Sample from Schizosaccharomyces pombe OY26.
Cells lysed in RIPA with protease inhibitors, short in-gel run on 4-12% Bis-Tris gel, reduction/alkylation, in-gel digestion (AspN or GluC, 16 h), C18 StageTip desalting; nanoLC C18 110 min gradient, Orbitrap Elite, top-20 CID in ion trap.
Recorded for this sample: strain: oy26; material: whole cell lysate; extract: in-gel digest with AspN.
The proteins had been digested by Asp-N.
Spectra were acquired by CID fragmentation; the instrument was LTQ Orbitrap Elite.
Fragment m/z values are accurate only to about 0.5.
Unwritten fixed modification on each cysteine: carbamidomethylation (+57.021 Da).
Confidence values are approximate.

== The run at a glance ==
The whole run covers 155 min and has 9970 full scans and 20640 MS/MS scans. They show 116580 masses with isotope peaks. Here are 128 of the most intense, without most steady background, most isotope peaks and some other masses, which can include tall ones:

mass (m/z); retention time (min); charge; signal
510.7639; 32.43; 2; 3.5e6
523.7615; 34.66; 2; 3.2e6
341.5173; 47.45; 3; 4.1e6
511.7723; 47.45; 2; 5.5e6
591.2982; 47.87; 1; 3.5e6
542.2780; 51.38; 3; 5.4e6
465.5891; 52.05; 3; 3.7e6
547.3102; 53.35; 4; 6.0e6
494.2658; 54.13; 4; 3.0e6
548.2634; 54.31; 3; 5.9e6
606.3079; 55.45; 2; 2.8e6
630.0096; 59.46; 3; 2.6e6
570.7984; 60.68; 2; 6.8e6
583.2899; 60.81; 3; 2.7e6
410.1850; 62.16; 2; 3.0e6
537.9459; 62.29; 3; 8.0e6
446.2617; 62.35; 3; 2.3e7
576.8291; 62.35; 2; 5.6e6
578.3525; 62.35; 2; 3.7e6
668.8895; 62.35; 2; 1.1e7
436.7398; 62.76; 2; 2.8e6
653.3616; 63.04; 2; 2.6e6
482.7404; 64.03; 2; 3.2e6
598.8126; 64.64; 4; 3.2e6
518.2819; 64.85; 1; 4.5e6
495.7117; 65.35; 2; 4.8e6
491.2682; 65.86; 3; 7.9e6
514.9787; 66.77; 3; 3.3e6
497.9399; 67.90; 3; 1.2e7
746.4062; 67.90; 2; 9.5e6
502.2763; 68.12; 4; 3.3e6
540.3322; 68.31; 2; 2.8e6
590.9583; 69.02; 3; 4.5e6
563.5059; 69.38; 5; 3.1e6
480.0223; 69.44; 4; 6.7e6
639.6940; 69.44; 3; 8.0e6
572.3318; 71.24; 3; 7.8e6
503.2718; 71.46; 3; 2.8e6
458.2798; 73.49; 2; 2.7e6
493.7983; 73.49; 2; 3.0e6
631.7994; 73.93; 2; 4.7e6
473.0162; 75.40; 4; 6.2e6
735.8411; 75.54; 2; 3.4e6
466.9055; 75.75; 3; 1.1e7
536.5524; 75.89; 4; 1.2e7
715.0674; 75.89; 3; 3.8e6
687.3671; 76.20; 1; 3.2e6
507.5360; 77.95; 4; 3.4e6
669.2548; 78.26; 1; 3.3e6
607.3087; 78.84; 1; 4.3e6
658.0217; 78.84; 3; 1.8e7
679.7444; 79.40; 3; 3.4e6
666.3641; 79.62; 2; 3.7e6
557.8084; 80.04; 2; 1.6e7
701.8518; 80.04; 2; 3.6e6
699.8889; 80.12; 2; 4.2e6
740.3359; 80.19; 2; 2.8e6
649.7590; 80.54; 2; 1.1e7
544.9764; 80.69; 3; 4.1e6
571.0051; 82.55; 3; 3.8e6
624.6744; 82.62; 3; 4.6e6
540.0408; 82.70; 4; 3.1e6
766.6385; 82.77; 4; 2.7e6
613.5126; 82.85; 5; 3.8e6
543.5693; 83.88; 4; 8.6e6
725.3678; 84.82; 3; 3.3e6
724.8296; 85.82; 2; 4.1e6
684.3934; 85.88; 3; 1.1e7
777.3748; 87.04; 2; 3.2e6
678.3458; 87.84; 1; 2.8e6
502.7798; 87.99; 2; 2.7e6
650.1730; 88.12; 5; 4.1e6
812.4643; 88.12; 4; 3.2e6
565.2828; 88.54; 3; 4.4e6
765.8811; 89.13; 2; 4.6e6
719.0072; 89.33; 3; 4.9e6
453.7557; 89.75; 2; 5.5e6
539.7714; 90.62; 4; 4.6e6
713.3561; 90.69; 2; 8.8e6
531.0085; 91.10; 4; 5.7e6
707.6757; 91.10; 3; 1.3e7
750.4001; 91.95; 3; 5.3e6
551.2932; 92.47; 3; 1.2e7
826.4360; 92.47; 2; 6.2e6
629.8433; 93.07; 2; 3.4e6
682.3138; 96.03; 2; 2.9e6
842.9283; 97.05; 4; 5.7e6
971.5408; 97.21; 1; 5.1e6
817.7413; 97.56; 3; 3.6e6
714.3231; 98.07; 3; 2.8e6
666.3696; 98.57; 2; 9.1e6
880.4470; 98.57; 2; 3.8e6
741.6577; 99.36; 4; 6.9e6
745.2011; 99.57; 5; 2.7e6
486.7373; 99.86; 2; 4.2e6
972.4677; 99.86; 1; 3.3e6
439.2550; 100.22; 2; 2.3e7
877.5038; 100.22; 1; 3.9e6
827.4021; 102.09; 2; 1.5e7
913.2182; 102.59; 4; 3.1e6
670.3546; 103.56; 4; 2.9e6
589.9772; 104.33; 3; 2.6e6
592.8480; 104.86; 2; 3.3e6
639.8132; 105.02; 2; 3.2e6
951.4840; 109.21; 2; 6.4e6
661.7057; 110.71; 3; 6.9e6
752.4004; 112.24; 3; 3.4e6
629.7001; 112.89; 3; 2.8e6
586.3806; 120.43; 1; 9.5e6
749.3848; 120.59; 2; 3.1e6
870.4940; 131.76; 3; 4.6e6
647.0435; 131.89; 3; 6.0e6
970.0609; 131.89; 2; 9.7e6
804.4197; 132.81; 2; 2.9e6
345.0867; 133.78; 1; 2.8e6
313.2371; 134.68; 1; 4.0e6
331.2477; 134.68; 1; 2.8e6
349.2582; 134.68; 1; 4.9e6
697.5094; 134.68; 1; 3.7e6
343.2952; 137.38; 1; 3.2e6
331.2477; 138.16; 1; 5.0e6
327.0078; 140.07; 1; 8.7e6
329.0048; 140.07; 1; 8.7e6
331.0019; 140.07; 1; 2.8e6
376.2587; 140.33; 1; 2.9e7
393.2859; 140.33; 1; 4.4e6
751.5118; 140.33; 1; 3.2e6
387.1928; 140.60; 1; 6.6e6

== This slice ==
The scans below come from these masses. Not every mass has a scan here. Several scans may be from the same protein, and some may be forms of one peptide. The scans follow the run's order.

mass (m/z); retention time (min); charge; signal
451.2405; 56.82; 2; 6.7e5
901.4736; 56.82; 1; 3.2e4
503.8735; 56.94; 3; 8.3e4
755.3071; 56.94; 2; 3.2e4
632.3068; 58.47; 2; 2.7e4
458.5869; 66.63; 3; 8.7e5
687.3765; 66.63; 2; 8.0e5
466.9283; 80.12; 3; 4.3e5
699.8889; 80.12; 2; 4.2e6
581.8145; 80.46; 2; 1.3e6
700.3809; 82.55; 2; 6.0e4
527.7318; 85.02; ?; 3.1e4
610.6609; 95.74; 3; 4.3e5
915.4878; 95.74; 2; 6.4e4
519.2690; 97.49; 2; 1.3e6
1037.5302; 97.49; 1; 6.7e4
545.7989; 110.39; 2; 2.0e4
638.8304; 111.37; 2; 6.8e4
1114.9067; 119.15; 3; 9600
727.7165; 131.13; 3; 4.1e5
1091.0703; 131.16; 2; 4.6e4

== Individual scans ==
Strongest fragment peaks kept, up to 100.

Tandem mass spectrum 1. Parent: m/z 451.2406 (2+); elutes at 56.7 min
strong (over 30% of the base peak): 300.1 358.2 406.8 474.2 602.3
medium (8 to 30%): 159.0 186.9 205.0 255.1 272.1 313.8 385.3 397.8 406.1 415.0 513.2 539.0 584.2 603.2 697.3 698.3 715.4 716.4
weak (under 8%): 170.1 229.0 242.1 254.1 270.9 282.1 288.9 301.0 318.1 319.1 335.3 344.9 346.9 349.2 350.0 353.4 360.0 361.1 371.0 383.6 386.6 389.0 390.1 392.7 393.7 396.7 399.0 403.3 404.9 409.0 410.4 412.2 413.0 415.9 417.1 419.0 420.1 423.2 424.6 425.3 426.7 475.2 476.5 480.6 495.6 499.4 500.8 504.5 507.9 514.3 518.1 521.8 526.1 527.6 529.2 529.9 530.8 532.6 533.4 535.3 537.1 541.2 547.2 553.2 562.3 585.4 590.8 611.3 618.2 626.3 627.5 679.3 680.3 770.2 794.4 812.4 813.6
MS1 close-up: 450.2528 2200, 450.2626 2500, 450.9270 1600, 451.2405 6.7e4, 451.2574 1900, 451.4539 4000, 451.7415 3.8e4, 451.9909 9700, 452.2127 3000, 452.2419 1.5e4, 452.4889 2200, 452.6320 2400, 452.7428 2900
Assigned peaks: y2 = 205.0 | y3 = 318.1 | y4 = 474.2 | y5 = 602.3 | y6 = 715.4 | y6^2+ = 358.2 | b2 = 186.9 | b3 = 300.1 | b5 = 584.2 | b6 = 697.3 | b7 = 812.4 | b7^2+ = 406.8 | b3-H2O = 282.1 | b6-H2O = 679.3 | b6-NH3 = 680.3 | b7-H2O = 794.4 | a2 = 159.0 | a3 = 272.1 | y4 isotope = 475.2 | b5 isotope = 585.4 | y5 isotope = 603.2 | y6 isotope = 716.4
Peptide candidates:
- DAIQRLDA, confident

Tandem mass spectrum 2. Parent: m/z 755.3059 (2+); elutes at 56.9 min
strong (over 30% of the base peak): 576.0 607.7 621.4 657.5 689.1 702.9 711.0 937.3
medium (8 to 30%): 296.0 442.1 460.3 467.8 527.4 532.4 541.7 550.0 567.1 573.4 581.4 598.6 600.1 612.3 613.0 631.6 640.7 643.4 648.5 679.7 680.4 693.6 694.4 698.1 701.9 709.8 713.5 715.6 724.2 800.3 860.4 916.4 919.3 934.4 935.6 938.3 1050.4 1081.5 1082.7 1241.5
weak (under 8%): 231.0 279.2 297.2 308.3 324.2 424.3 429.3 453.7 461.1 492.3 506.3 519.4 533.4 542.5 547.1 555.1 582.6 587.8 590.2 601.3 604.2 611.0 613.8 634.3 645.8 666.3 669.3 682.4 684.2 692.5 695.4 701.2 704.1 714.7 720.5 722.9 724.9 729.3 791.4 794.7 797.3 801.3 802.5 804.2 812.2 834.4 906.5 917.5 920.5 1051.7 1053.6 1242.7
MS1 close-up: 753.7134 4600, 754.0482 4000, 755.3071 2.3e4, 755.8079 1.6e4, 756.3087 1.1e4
Assigned peaks: y3 = 429.3 | y6 = 800.3 | y7 = 937.3 | y8 = 1050.4 | y11^2+ = 698.1 | b5 = 573.4 | b7 = 797.3 | b8 = 934.4 | b8^2+ = 467.8 | b9 = 1081.5 | b10 = 1241.5 | b10^2+ = 621.4 | b11^2+ = 702.9 | b4-H2O = 442.1 | b8-H2O = 916.4 | a6 = 682.4 | b4 or y7-H2O^2+ = 460.3 | y6 isotope = 801.3 | b8 isotope = 935.6 | y7 isotope = 938.3 | b9 isotope = 1082.7 | b10 isotope = 1242.7
Peptide candidates:
- DDTQIHSHFCYS, confident

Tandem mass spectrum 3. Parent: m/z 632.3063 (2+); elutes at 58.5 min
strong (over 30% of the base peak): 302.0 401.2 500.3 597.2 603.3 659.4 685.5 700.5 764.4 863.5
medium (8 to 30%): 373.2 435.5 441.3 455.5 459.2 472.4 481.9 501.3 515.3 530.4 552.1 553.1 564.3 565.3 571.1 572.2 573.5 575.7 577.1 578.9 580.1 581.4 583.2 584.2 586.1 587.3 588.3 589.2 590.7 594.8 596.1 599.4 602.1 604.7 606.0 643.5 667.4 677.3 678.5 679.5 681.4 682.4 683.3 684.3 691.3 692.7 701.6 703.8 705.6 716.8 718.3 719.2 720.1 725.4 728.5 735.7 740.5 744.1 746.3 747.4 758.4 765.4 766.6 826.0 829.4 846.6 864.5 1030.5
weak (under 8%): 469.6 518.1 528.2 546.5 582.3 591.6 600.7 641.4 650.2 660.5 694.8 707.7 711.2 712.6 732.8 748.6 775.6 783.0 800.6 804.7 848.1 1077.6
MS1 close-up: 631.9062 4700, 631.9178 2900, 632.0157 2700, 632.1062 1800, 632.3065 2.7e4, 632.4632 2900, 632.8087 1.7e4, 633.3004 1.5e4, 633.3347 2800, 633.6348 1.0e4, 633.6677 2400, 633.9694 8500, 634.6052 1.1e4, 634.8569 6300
Assigned peaks: y5 = 564.3 | y6 = 677.3 | y7 = 764.4 | y8 = 863.5 | y10 = 1077.6 | b3 = 302.0 | b4 = 401.2 | b5 = 500.3 | b6 = 587.3 | b8 = 829.4 | b10 = 1030.5 | b7-H2O = 682.4 | a4 = 373.2 | b5 isotope = 501.3 | y6 isotope = 678.5 | b7-H2O isotope = 683.3 | y7 isotope = 765.4 | y8 isotope = 864.5
Peptide candidates:
- DADVVSIENSKS, confident

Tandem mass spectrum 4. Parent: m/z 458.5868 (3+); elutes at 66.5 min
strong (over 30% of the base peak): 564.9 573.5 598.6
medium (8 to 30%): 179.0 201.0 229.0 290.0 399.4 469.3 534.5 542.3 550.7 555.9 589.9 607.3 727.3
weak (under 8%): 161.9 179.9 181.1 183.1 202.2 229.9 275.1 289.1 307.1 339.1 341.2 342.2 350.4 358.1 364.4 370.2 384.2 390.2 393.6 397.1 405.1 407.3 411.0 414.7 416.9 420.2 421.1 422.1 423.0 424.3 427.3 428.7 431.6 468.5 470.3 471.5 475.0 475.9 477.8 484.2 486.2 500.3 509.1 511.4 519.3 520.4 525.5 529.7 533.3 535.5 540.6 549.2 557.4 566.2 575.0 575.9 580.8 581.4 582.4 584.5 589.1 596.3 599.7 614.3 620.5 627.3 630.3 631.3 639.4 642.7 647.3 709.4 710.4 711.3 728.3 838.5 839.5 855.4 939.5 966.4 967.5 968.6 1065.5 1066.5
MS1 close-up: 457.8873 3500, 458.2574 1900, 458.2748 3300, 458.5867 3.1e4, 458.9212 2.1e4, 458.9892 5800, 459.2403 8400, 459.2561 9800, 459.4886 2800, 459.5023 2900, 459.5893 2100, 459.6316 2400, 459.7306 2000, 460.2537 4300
Assigned peaks: y1 = 179.0 | y2 = 307.1 | y3 = 420.2 | y4 = 519.3 | y5 = 647.3 | y10^2+ = 573.5 | b2 = 229.0 | b3 = 358.1 | b5 = 557.4 | b6 = 614.3 | b7 = 727.3 | b9^2+ = 477.8 | b10^2+ = 534.5 | b11^2+ = 598.6 | b11^3+ = 399.4 | y2-H2O = 289.1 | y2-NH3 = 290.0 | a2 = 201.0 | b7 isotope = 728.3
Peptide candidates:
- DLEKAGIKVIQC, confident

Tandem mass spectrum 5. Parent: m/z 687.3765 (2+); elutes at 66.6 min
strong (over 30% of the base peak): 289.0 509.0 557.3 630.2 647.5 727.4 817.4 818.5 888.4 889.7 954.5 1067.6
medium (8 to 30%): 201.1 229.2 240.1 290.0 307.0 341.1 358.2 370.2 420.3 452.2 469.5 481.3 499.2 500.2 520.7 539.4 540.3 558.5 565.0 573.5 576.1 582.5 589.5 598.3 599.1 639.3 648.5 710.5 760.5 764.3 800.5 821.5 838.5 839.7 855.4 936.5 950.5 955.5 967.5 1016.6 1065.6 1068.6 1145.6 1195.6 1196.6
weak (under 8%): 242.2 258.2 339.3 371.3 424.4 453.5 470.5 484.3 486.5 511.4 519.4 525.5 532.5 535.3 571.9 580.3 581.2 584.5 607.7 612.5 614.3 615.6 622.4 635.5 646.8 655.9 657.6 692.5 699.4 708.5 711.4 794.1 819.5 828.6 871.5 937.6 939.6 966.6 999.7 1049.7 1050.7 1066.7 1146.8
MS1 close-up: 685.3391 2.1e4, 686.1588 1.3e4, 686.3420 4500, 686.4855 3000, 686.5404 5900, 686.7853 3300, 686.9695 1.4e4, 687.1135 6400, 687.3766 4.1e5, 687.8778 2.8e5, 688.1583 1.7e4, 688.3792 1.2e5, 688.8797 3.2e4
The same neutral mass as scan 4, at another charge and at about the same time. Recurring here: that scan's b3, b5, b6, b7, y2, y3, y5 and y10^2+.
Assigned peaks: y2 = 307.0 | y3 = 420.3 | y5 = 647.5 | y6 = 760.5 | y7 = 817.4 | y8 = 888.4 | y9 = 1016.6 | y9^2+ = 509.0 | y10 = 1145.6 | y10^2+ = 573.5 | b2 = 229.2 | b3 = 358.2 | b5 = 557.3 | b6 = 614.3 | b7 = 727.4 | b8 = 855.4 | b9 = 954.5 | b10 = 1067.6 | b11 = 1195.6 | y2-H2O = 289.0 | y7-NH3 = 800.5 | y8-NH3 = 871.5 | b8-NH3 = 838.5 | b9-H2O = 936.5 | b10-H2O = 1049.7 | a2 = 201.1 | a7 = 699.4 | y11^2+ or y5-NH3 = 630.2 | y5 isotope = 648.5 | y7 isotope = 818.5 | b9 isotope = 955.5 | b10 isotope = 1068.6 | y10 isotope = 1146.8
Peptide candidates:
- DLEKAGIKVIQC, confident

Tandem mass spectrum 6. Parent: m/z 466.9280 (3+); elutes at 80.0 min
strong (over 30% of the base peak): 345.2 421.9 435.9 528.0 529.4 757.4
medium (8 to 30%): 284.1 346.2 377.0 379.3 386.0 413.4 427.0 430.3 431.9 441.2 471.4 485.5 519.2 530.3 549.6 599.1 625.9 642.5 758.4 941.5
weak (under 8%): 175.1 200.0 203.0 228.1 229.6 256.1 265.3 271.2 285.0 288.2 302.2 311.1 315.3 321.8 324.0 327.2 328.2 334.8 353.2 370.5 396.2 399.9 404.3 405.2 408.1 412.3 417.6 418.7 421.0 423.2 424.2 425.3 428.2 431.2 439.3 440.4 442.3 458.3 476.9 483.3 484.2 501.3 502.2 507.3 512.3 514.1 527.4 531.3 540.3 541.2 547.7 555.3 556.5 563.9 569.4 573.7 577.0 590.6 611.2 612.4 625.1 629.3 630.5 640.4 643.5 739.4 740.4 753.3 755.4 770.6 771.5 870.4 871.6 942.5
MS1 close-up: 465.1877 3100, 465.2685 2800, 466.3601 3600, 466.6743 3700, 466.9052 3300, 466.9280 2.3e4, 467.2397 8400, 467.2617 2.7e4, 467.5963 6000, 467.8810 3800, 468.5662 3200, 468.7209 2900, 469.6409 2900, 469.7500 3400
Assigned peaks: y2 = 288.2 | y3 = 345.2 | y4 = 458.3 | y5 = 529.4 | y6 = 642.5 | y6^2+ = 321.8 | y7 = 770.6 | y7^2+ = 386.0 | y9^2+ = 485.5 | y10^2+ = 549.6 | y11^2+ = 599.1 | b3 = 302.2 | b4 = 430.3 | b5 = 501.3 | b6 = 629.3 | b7 = 757.4 | b7^2+ = 379.3 | b8 = 870.4 | b8^2+ = 435.9 | b9 = 941.5 | b9^2+ = 471.4 | b10^2+ = 528.0 | y2-NH3 = 271.2 | b3-H2O = 284.1 | b5-H2O = 483.3 | b5-NH3 = 484.2 | b8-H2O^2+ = 427.0 | b4 isotope = 431.2 | b5 isotope = 502.2 | y5 isotope = 530.3 | b6 isotope = 630.5 | y6 isotope = 643.5 | b7 isotope = 758.4 | y7 isotope = 771.5 | b9 isotope = 942.5
Peptide candidates:
- DSVQAQQIALGLR, confident

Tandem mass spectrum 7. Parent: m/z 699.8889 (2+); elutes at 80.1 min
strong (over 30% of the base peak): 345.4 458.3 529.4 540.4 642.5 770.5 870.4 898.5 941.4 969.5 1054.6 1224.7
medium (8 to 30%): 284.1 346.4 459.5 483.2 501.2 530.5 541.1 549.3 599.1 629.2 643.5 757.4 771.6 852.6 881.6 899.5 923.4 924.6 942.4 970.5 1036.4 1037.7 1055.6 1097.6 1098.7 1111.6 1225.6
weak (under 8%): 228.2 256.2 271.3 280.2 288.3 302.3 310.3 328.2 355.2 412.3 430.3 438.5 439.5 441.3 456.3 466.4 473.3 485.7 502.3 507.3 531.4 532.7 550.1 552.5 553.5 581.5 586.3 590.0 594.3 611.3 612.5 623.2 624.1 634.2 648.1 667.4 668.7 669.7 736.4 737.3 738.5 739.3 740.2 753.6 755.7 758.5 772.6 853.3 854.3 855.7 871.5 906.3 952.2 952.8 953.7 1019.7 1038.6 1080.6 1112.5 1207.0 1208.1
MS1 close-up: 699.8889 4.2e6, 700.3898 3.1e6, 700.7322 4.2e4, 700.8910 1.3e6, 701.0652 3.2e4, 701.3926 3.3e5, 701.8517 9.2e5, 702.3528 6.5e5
Same neutral mass as scan 6, in a different charge state and at about the same time. The peaks in common include that scan's y2, y3, y4, y5, y6, y7, y10^2+ and y11^2+.
Assigned peaks: y2 = 288.3 | y3 = 345.4 | y4 = 458.3 | y5 = 529.4 | y6 = 642.5 | y7 = 770.5 | y8 = 898.5 | y9 = 969.5 | y10 = 1097.6 | y10^2+ = 549.3 | y11^2+ = 599.1 | b3 = 302.3 | b4 = 430.3 | b5 = 501.2 | b6 = 629.2 | b7 = 757.4 | b8 = 870.4 | b9 = 941.4 | b10 = 1054.6 | b11 = 1111.6 | b12 = 1224.7 | y3-NH3 = 328.2 | y4-NH3 = 441.3 | y8-NH3 = 881.6 | y10-NH3 = 1080.6 | b3-H2O = 284.1 | b4-H2O = 412.3 | b5-H2O = 483.2 | b6-H2O = 611.3 | b7-H2O = 739.3 | b9-H2O = 923.4 | a5 = 473.3 | y4 isotope = 459.5 | b5 isotope = 502.3 | y5 isotope = 530.5 | y6 isotope = 643.5 | b7 isotope = 758.5 | y7 isotope = 771.6 | b8 isotope = 871.5 | y8 isotope = 899.5 | b9-H2O isotope = 924.6 | b9 isotope = 942.4 | y9 isotope = 970.5 | b10 isotope = 1055.6 | y10 isotope = 1098.7 | b11 isotope = 1112.5 | b12 isotope = 1225.6
Peptide candidates:
- DSVQAQQIALGLR, confident

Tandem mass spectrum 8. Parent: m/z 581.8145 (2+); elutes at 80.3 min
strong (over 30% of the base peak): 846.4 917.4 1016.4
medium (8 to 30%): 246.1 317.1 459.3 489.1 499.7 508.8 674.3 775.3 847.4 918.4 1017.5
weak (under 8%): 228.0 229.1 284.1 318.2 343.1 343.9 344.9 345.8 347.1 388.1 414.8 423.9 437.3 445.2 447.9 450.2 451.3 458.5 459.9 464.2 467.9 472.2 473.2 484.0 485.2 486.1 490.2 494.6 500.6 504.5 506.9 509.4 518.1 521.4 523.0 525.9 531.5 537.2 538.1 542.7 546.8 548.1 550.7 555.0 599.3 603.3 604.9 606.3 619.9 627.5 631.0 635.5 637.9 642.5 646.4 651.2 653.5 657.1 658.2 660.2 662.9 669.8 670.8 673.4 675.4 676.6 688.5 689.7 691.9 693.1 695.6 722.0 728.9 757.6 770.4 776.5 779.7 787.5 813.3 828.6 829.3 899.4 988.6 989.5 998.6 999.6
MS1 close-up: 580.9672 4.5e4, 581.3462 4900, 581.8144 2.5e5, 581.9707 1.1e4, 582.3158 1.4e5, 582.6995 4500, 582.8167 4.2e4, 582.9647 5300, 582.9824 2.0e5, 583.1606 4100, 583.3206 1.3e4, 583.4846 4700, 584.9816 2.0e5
Assigned peaks: y2 = 246.1 | y3 = 317.1 | y5 = 489.1 | b5 = 603.3 | b6 = 674.3 | b7 = 775.3 | b8 = 846.4 | b9 = 917.4 | b9^2+ = 459.3 | b10 = 1016.4 | b10^2+ = 508.8 | y2-NH3 = 229.1 | b9-H2O = 899.4 | b10-H2O = 998.6 | b10-H2O^2+ = 499.7 | b6 isotope = 675.4 | b7 isotope = 776.5 | b8 isotope = 847.4 | b9 isotope = 918.4 | b10-H2O isotope = 999.6 | b10 isotope = 1017.5
Peptide candidates:
- DAFRLATAAVQ, confident

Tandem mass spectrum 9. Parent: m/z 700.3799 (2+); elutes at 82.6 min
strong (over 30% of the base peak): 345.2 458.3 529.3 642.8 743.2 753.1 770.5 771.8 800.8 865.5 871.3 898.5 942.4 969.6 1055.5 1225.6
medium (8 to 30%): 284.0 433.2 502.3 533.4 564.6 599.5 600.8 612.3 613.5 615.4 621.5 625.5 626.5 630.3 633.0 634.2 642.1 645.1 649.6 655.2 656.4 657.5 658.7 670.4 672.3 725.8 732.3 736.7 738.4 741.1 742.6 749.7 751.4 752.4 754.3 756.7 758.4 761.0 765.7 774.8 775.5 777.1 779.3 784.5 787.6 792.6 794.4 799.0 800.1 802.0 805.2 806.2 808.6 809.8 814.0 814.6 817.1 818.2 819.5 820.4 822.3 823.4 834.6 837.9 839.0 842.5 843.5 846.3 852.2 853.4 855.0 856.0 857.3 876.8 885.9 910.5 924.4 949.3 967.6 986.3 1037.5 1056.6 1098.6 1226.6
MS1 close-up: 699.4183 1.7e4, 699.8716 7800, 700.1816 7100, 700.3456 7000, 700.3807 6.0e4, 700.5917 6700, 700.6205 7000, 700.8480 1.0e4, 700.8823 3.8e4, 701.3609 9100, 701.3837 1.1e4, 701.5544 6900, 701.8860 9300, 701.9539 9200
Against scan 7, the neutral mass is about 0.98 Da heavier. Recurring here: that scan's y3, y4, y5, y7, y8, y9 and y11^2+.
Assigned peaks: y3 = 345.2 | y4 = 458.3 | y5 = 529.3 | y7 = 770.5 | y8 = 898.5 | y9 = 969.6 | y10 = 1098.6 | y11^2+ = 599.5 | y12^2+ = 642.8 | b5 = 502.3 | b8 = 871.3 | b9 = 942.4 | b10 = 1055.5 | b12 = 1225.6 | b3-H2O = 284.0 | b6-H2O = 612.3 | b9-H2O = 924.4 | b10-H2O = 1037.5 | b10 isotope = 1056.6 | b12 isotope = 1226.6
Peptide candidates:
- DSVQ[Deamidated]AQQIALGLR, confident

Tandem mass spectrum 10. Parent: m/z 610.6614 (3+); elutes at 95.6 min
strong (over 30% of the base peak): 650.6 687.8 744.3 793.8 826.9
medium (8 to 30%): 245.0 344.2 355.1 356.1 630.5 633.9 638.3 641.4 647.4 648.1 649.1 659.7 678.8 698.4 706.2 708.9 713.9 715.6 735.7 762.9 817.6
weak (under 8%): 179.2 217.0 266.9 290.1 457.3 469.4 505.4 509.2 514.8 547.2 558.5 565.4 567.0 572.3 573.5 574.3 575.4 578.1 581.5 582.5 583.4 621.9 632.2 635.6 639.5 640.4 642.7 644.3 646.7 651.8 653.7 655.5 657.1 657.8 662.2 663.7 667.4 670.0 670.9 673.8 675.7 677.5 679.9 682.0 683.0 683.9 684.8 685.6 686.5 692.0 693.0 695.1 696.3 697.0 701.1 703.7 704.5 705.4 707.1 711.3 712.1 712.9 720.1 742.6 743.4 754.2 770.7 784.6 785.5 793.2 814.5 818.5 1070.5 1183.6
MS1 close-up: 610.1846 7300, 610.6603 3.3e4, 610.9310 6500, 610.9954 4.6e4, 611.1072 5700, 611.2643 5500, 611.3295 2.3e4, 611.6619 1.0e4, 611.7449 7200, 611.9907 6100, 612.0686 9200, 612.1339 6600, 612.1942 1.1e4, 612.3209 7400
Compared with scan 4, the neutral mass is about 456.22 Da heavier. The peaks in common include that scan's y1 and y5. Shifted by that mass, divided by the ion's charge: scan 4's b3 to 814.5 (b7 here), b6 to 1070.5 (b10 here), b7 to 1183.6 (b11 here), b9^2+ to 706.2 (b13^2+ here), b11^2+ to 826.9 (b15^2+ here).
Assigned peaks: y1 = 179.2 | y5 = 647.4 | y12^2+ = 687.8 | y13^2+ = 744.3 | y14^2+ = 793.8 | b2 = 245.0 | b3 = 344.2 | b4 = 457.3 | b5 = 572.3 | b7 = 814.5 | b10 = 1070.5 | b11 = 1183.6 | b13^2+ = 706.2 | b15^2+ = 826.9 | y7 or b15-H2O^2+ = 817.6
Peptide candidates:
- DEVLDLEKAGIKVIQC, confident

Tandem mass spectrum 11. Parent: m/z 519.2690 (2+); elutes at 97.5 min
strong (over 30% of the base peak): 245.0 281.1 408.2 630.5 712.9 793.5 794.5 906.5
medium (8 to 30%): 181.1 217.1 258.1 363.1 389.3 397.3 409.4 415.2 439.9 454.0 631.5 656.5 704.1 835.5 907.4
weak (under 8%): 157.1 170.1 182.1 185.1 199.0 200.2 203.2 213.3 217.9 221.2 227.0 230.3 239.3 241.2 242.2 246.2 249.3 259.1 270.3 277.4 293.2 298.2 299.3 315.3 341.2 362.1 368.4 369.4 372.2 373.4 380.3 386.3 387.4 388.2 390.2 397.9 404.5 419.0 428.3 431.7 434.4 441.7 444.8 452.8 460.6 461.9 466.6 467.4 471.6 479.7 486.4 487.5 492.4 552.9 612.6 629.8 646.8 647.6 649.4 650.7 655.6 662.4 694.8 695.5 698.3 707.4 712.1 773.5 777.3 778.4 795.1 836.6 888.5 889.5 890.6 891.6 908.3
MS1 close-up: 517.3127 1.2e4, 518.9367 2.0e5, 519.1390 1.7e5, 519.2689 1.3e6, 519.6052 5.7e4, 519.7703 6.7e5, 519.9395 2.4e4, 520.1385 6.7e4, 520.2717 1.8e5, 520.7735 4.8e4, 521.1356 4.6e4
Assigned peaks: y2 = 203.2 | y3 = 389.3 | y5 = 630.5 | y6 = 793.5 | y6^2+ = 397.3 | b2 = 245.0 | b3 = 408.2 | b5 = 649.4 | b6 = 835.5 | b7 = 906.5 | b7^2+ = 454.0 | y3-NH3 = 372.2 | b7-H2O = 888.5 | a2 = 217.1 | a3 = 380.3 | y5 isotope = 631.5 | y6 isotope = 794.5 | b6 isotope = 836.6 | b7 isotope = 907.4
Peptide candidates:
- DEYLKWAI, confident

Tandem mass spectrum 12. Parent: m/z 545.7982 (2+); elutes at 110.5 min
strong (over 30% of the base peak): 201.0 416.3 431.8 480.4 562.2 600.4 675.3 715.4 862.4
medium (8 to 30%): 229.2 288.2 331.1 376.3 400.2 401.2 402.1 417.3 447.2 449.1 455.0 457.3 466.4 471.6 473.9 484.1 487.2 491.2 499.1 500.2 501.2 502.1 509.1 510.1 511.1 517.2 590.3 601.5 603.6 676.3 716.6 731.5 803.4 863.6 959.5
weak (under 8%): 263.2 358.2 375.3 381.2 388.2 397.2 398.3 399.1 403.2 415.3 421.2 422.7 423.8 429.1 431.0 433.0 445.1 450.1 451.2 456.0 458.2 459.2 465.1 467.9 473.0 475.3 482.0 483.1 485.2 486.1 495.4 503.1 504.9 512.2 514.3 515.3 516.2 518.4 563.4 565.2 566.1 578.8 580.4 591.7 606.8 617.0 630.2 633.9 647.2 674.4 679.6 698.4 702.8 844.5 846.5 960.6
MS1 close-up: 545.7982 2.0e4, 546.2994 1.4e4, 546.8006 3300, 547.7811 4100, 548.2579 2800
Assigned peaks: y2 = 288.2 | y3 = 416.3 | y5 = 600.4 | y6 = 715.4 | y7 = 862.4 | y7^2+ = 431.8 | b2 = 229.2 | b3 = 376.3 | b4 = 491.2 | b5 = 562.2 | b6 = 675.3 | b7 = 803.4 | b8 = 959.5 | b8^2+ = 480.4 | y7-H2O = 844.5 | a2 = 201.0 | y3 isotope = 417.3 | b5 isotope = 563.4 | y5 isotope = 601.5 | b6 isotope = 676.3 | y6 isotope = 716.6 | y7 isotope = 863.6 | b8 isotope = 960.6
Peptide candidates:
- DIFDAIQRL, confident

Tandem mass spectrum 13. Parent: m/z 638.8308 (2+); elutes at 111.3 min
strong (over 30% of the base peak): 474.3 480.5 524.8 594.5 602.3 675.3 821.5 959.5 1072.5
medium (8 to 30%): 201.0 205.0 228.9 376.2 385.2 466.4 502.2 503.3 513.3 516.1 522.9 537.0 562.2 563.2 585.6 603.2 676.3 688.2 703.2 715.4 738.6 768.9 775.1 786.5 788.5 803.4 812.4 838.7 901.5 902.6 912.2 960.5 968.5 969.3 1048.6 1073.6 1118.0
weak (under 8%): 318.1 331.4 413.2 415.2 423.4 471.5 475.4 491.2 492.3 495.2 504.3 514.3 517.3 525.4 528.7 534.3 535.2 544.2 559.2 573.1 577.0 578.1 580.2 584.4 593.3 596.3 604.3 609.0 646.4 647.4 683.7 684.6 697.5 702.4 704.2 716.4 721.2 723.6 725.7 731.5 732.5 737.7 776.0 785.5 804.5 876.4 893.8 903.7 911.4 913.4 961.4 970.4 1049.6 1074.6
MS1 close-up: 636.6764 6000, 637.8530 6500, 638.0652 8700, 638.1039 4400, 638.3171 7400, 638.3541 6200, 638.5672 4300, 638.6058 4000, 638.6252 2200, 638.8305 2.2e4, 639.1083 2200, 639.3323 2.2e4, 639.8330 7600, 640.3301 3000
Relative to scan 12, the neutral mass is about 186.07 Da heavier. Shared peaks include that scan's b3, b4, b5, b6, b7, b8 and b8^2+. Shifted by that mass: scan 12's y2 to 474.3 (y4 here), y3 to 602.3 (y5 here), y5 to 786.5 (y7 here), y6 to 901.5 (y8 here), y7 to 1048.6 (y9 here).
Assigned peaks: y2 = 205.0 | y3 = 318.1 | y4 = 474.3 | y5 = 602.3 | y6 = 715.4 | y7 = 786.5 | y8 = 901.5 | y9 = 1048.6 | y9^2+ = 524.8 | b3 = 376.2 | b4 = 491.2 | b5 = 562.2 | b6 = 675.3 | b7 = 803.4 | b8 = 959.5 | b8^2+ = 480.5 | b9 = 1072.5 | b9^2+ = 537.0 | b10^2+ = 594.5 | y5-H2O = 584.4 | y6-H2O = 697.5 | b5-H2O = 544.2 | a2 = 201.0 | y4 isotope = 475.4 | b5 isotope = 563.2 | y5 isotope = 603.2 | b6 isotope = 676.3 | y6 isotope = 716.4 | b7 isotope = 804.5 | b8 isotope = 960.5 | y9 isotope = 1049.6 | b9 isotope = 1073.6
Peptide candidates:
- DIFDAIQRLDA, confident

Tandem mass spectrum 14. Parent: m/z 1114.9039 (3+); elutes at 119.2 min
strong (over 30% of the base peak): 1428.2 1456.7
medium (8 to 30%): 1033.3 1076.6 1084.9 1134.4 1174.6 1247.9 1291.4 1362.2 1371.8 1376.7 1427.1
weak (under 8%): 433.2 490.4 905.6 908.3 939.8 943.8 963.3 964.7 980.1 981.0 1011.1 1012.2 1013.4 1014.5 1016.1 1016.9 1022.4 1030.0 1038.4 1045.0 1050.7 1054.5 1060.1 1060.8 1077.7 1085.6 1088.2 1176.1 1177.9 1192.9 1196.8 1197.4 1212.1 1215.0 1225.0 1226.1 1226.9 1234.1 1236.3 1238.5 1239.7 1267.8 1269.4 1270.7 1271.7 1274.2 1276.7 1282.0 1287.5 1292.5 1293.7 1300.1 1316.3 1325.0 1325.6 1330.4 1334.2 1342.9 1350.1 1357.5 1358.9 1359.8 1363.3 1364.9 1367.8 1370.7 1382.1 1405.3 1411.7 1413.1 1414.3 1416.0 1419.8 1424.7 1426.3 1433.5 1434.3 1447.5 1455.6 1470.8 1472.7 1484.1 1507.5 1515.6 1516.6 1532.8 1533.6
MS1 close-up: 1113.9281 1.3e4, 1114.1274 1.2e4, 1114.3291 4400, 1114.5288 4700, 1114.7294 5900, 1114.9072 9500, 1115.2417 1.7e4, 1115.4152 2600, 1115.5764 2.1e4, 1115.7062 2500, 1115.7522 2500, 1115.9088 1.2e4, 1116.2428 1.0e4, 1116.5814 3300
Assigned peaks: y4 = 433.2 | y11 = 1270.7 | y13 = 1470.8 | y19^2+ = 1084.9 | b11 = 1174.6 | b25^2+ = 1427.1 | y20-NH3^2+ = 1134.4 | b24-NH3^2+ or b24-H2O^2+ = 1362.2 | y11 isotope = 1271.7
Peptide candidates:
- DVVSIENSKSDMKLLNVLSRYTSCIGPGLF, fairly confident

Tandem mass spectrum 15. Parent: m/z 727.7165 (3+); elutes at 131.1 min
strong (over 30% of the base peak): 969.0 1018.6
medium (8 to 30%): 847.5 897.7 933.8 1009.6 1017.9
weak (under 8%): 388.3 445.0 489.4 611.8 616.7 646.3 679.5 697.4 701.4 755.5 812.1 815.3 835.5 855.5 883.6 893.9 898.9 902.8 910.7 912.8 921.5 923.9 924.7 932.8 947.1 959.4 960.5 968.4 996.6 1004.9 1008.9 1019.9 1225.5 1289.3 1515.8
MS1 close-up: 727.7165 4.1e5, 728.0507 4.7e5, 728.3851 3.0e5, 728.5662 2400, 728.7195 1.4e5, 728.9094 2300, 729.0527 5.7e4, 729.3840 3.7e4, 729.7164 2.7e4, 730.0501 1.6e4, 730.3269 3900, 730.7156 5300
Assigned peaks: b15^2+ = 897.7 | b17^2+ = 968.4 | b18^2+ = 1017.9 | b18-H2O^2+ = 1008.9
Peptide candidates:
- DEYLKWAIDAFRLATAAVQ, fairly confident

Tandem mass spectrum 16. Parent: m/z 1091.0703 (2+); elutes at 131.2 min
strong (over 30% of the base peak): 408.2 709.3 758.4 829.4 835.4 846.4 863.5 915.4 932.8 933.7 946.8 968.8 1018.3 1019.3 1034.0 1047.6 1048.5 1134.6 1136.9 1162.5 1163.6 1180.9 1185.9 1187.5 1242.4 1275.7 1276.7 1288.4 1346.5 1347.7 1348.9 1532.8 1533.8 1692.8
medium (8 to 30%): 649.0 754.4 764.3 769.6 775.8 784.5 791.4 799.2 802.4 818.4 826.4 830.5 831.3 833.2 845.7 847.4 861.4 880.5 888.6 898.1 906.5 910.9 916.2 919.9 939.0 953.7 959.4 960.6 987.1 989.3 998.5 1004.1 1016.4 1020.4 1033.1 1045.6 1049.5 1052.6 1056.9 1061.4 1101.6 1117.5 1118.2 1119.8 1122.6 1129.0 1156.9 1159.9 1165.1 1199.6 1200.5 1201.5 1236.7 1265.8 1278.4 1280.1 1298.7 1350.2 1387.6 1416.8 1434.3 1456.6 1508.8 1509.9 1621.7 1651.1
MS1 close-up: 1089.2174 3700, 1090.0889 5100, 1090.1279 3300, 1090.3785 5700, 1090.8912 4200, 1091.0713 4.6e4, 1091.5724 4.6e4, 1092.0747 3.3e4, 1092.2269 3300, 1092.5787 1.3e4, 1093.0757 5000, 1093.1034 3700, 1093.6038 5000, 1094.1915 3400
Against scan 11, the neutral mass is about 1143.60 Da heavier. Recurring here: scan 11's b3, b6 and b7. Moved by the same mass: scan 11's y2 to 1346.5 (y13 here), y3 to 1532.8 (y14 here).
Assigned peaks: y8 = 829.4 | y10 = 1047.6 | y11 = 1162.5 | y12 = 1275.7 | y13 = 1346.5 | y14 = 1532.8 | b3 = 408.2 | b6 = 835.4 | b7 = 906.5 | b9 = 1134.6 | b12 = 1508.8 | b13 = 1621.7 | b14 = 1692.8 | b9-NH3 = 1117.5 | y8 isotope = 830.5 | y10 isotope = 1048.5 | y13 isotope = 1347.7 | y14 isotope = 1533.8
Peptide candidates:
- DEYLKWAIDAFRLATAAVQ, confident

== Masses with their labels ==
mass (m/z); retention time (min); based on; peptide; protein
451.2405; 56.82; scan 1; DAIQRLDA; met26
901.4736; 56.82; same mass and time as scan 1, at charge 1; DAIQRLDA; met26
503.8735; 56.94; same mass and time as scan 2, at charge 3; DDTQIHSHFCYS; met26
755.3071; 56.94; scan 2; DDTQIHSHFCYS; met26
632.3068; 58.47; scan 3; DADVVSIENSKS; met26
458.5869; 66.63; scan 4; DLEKAGIKVIQC; met26
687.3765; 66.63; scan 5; DLEKAGIKVIQC; met26
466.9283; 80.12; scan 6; DSVQAQQIALGLR; met26
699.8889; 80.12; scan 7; DSVQAQQIALGLR; met26
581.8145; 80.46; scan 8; DAFRLATAAVQ; met26
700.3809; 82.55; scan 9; DSVQ[Deamidated]AQQIALGLR; met26
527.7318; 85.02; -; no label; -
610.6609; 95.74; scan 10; DEVLDLEKAGIKVIQC; met26
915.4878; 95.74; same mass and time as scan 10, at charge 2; DEVLDLEKAGIKVIQC; met26
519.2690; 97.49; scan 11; DEYLKWAI; met26
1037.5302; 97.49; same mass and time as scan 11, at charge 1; DEYLKWAI; met26
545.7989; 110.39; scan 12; DIFDAIQRL; met26
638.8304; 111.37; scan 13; DIFDAIQRLDA; met26
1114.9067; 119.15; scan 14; DVVSIENSKSDMKLLNVLSRYTSCIGPGLF; met26
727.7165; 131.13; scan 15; DEYLKWAIDAFRLATAAVQ; met26
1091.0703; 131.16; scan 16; DEYLKWAIDAFRLATAAVQ; met26

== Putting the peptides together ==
- Scans 1, 2, 3, 4, 5, 6, 7, 8, 9, 10, 11, 12, 13, 14, 15 and 16: 12 peptides of Probable 5-methyltetrahydropteroyltriglutamate--homocysteine methyltransferase (met26, Q9UT19). These scans cover residues 581-609, 626-656 and 660-700 of its 764 residues.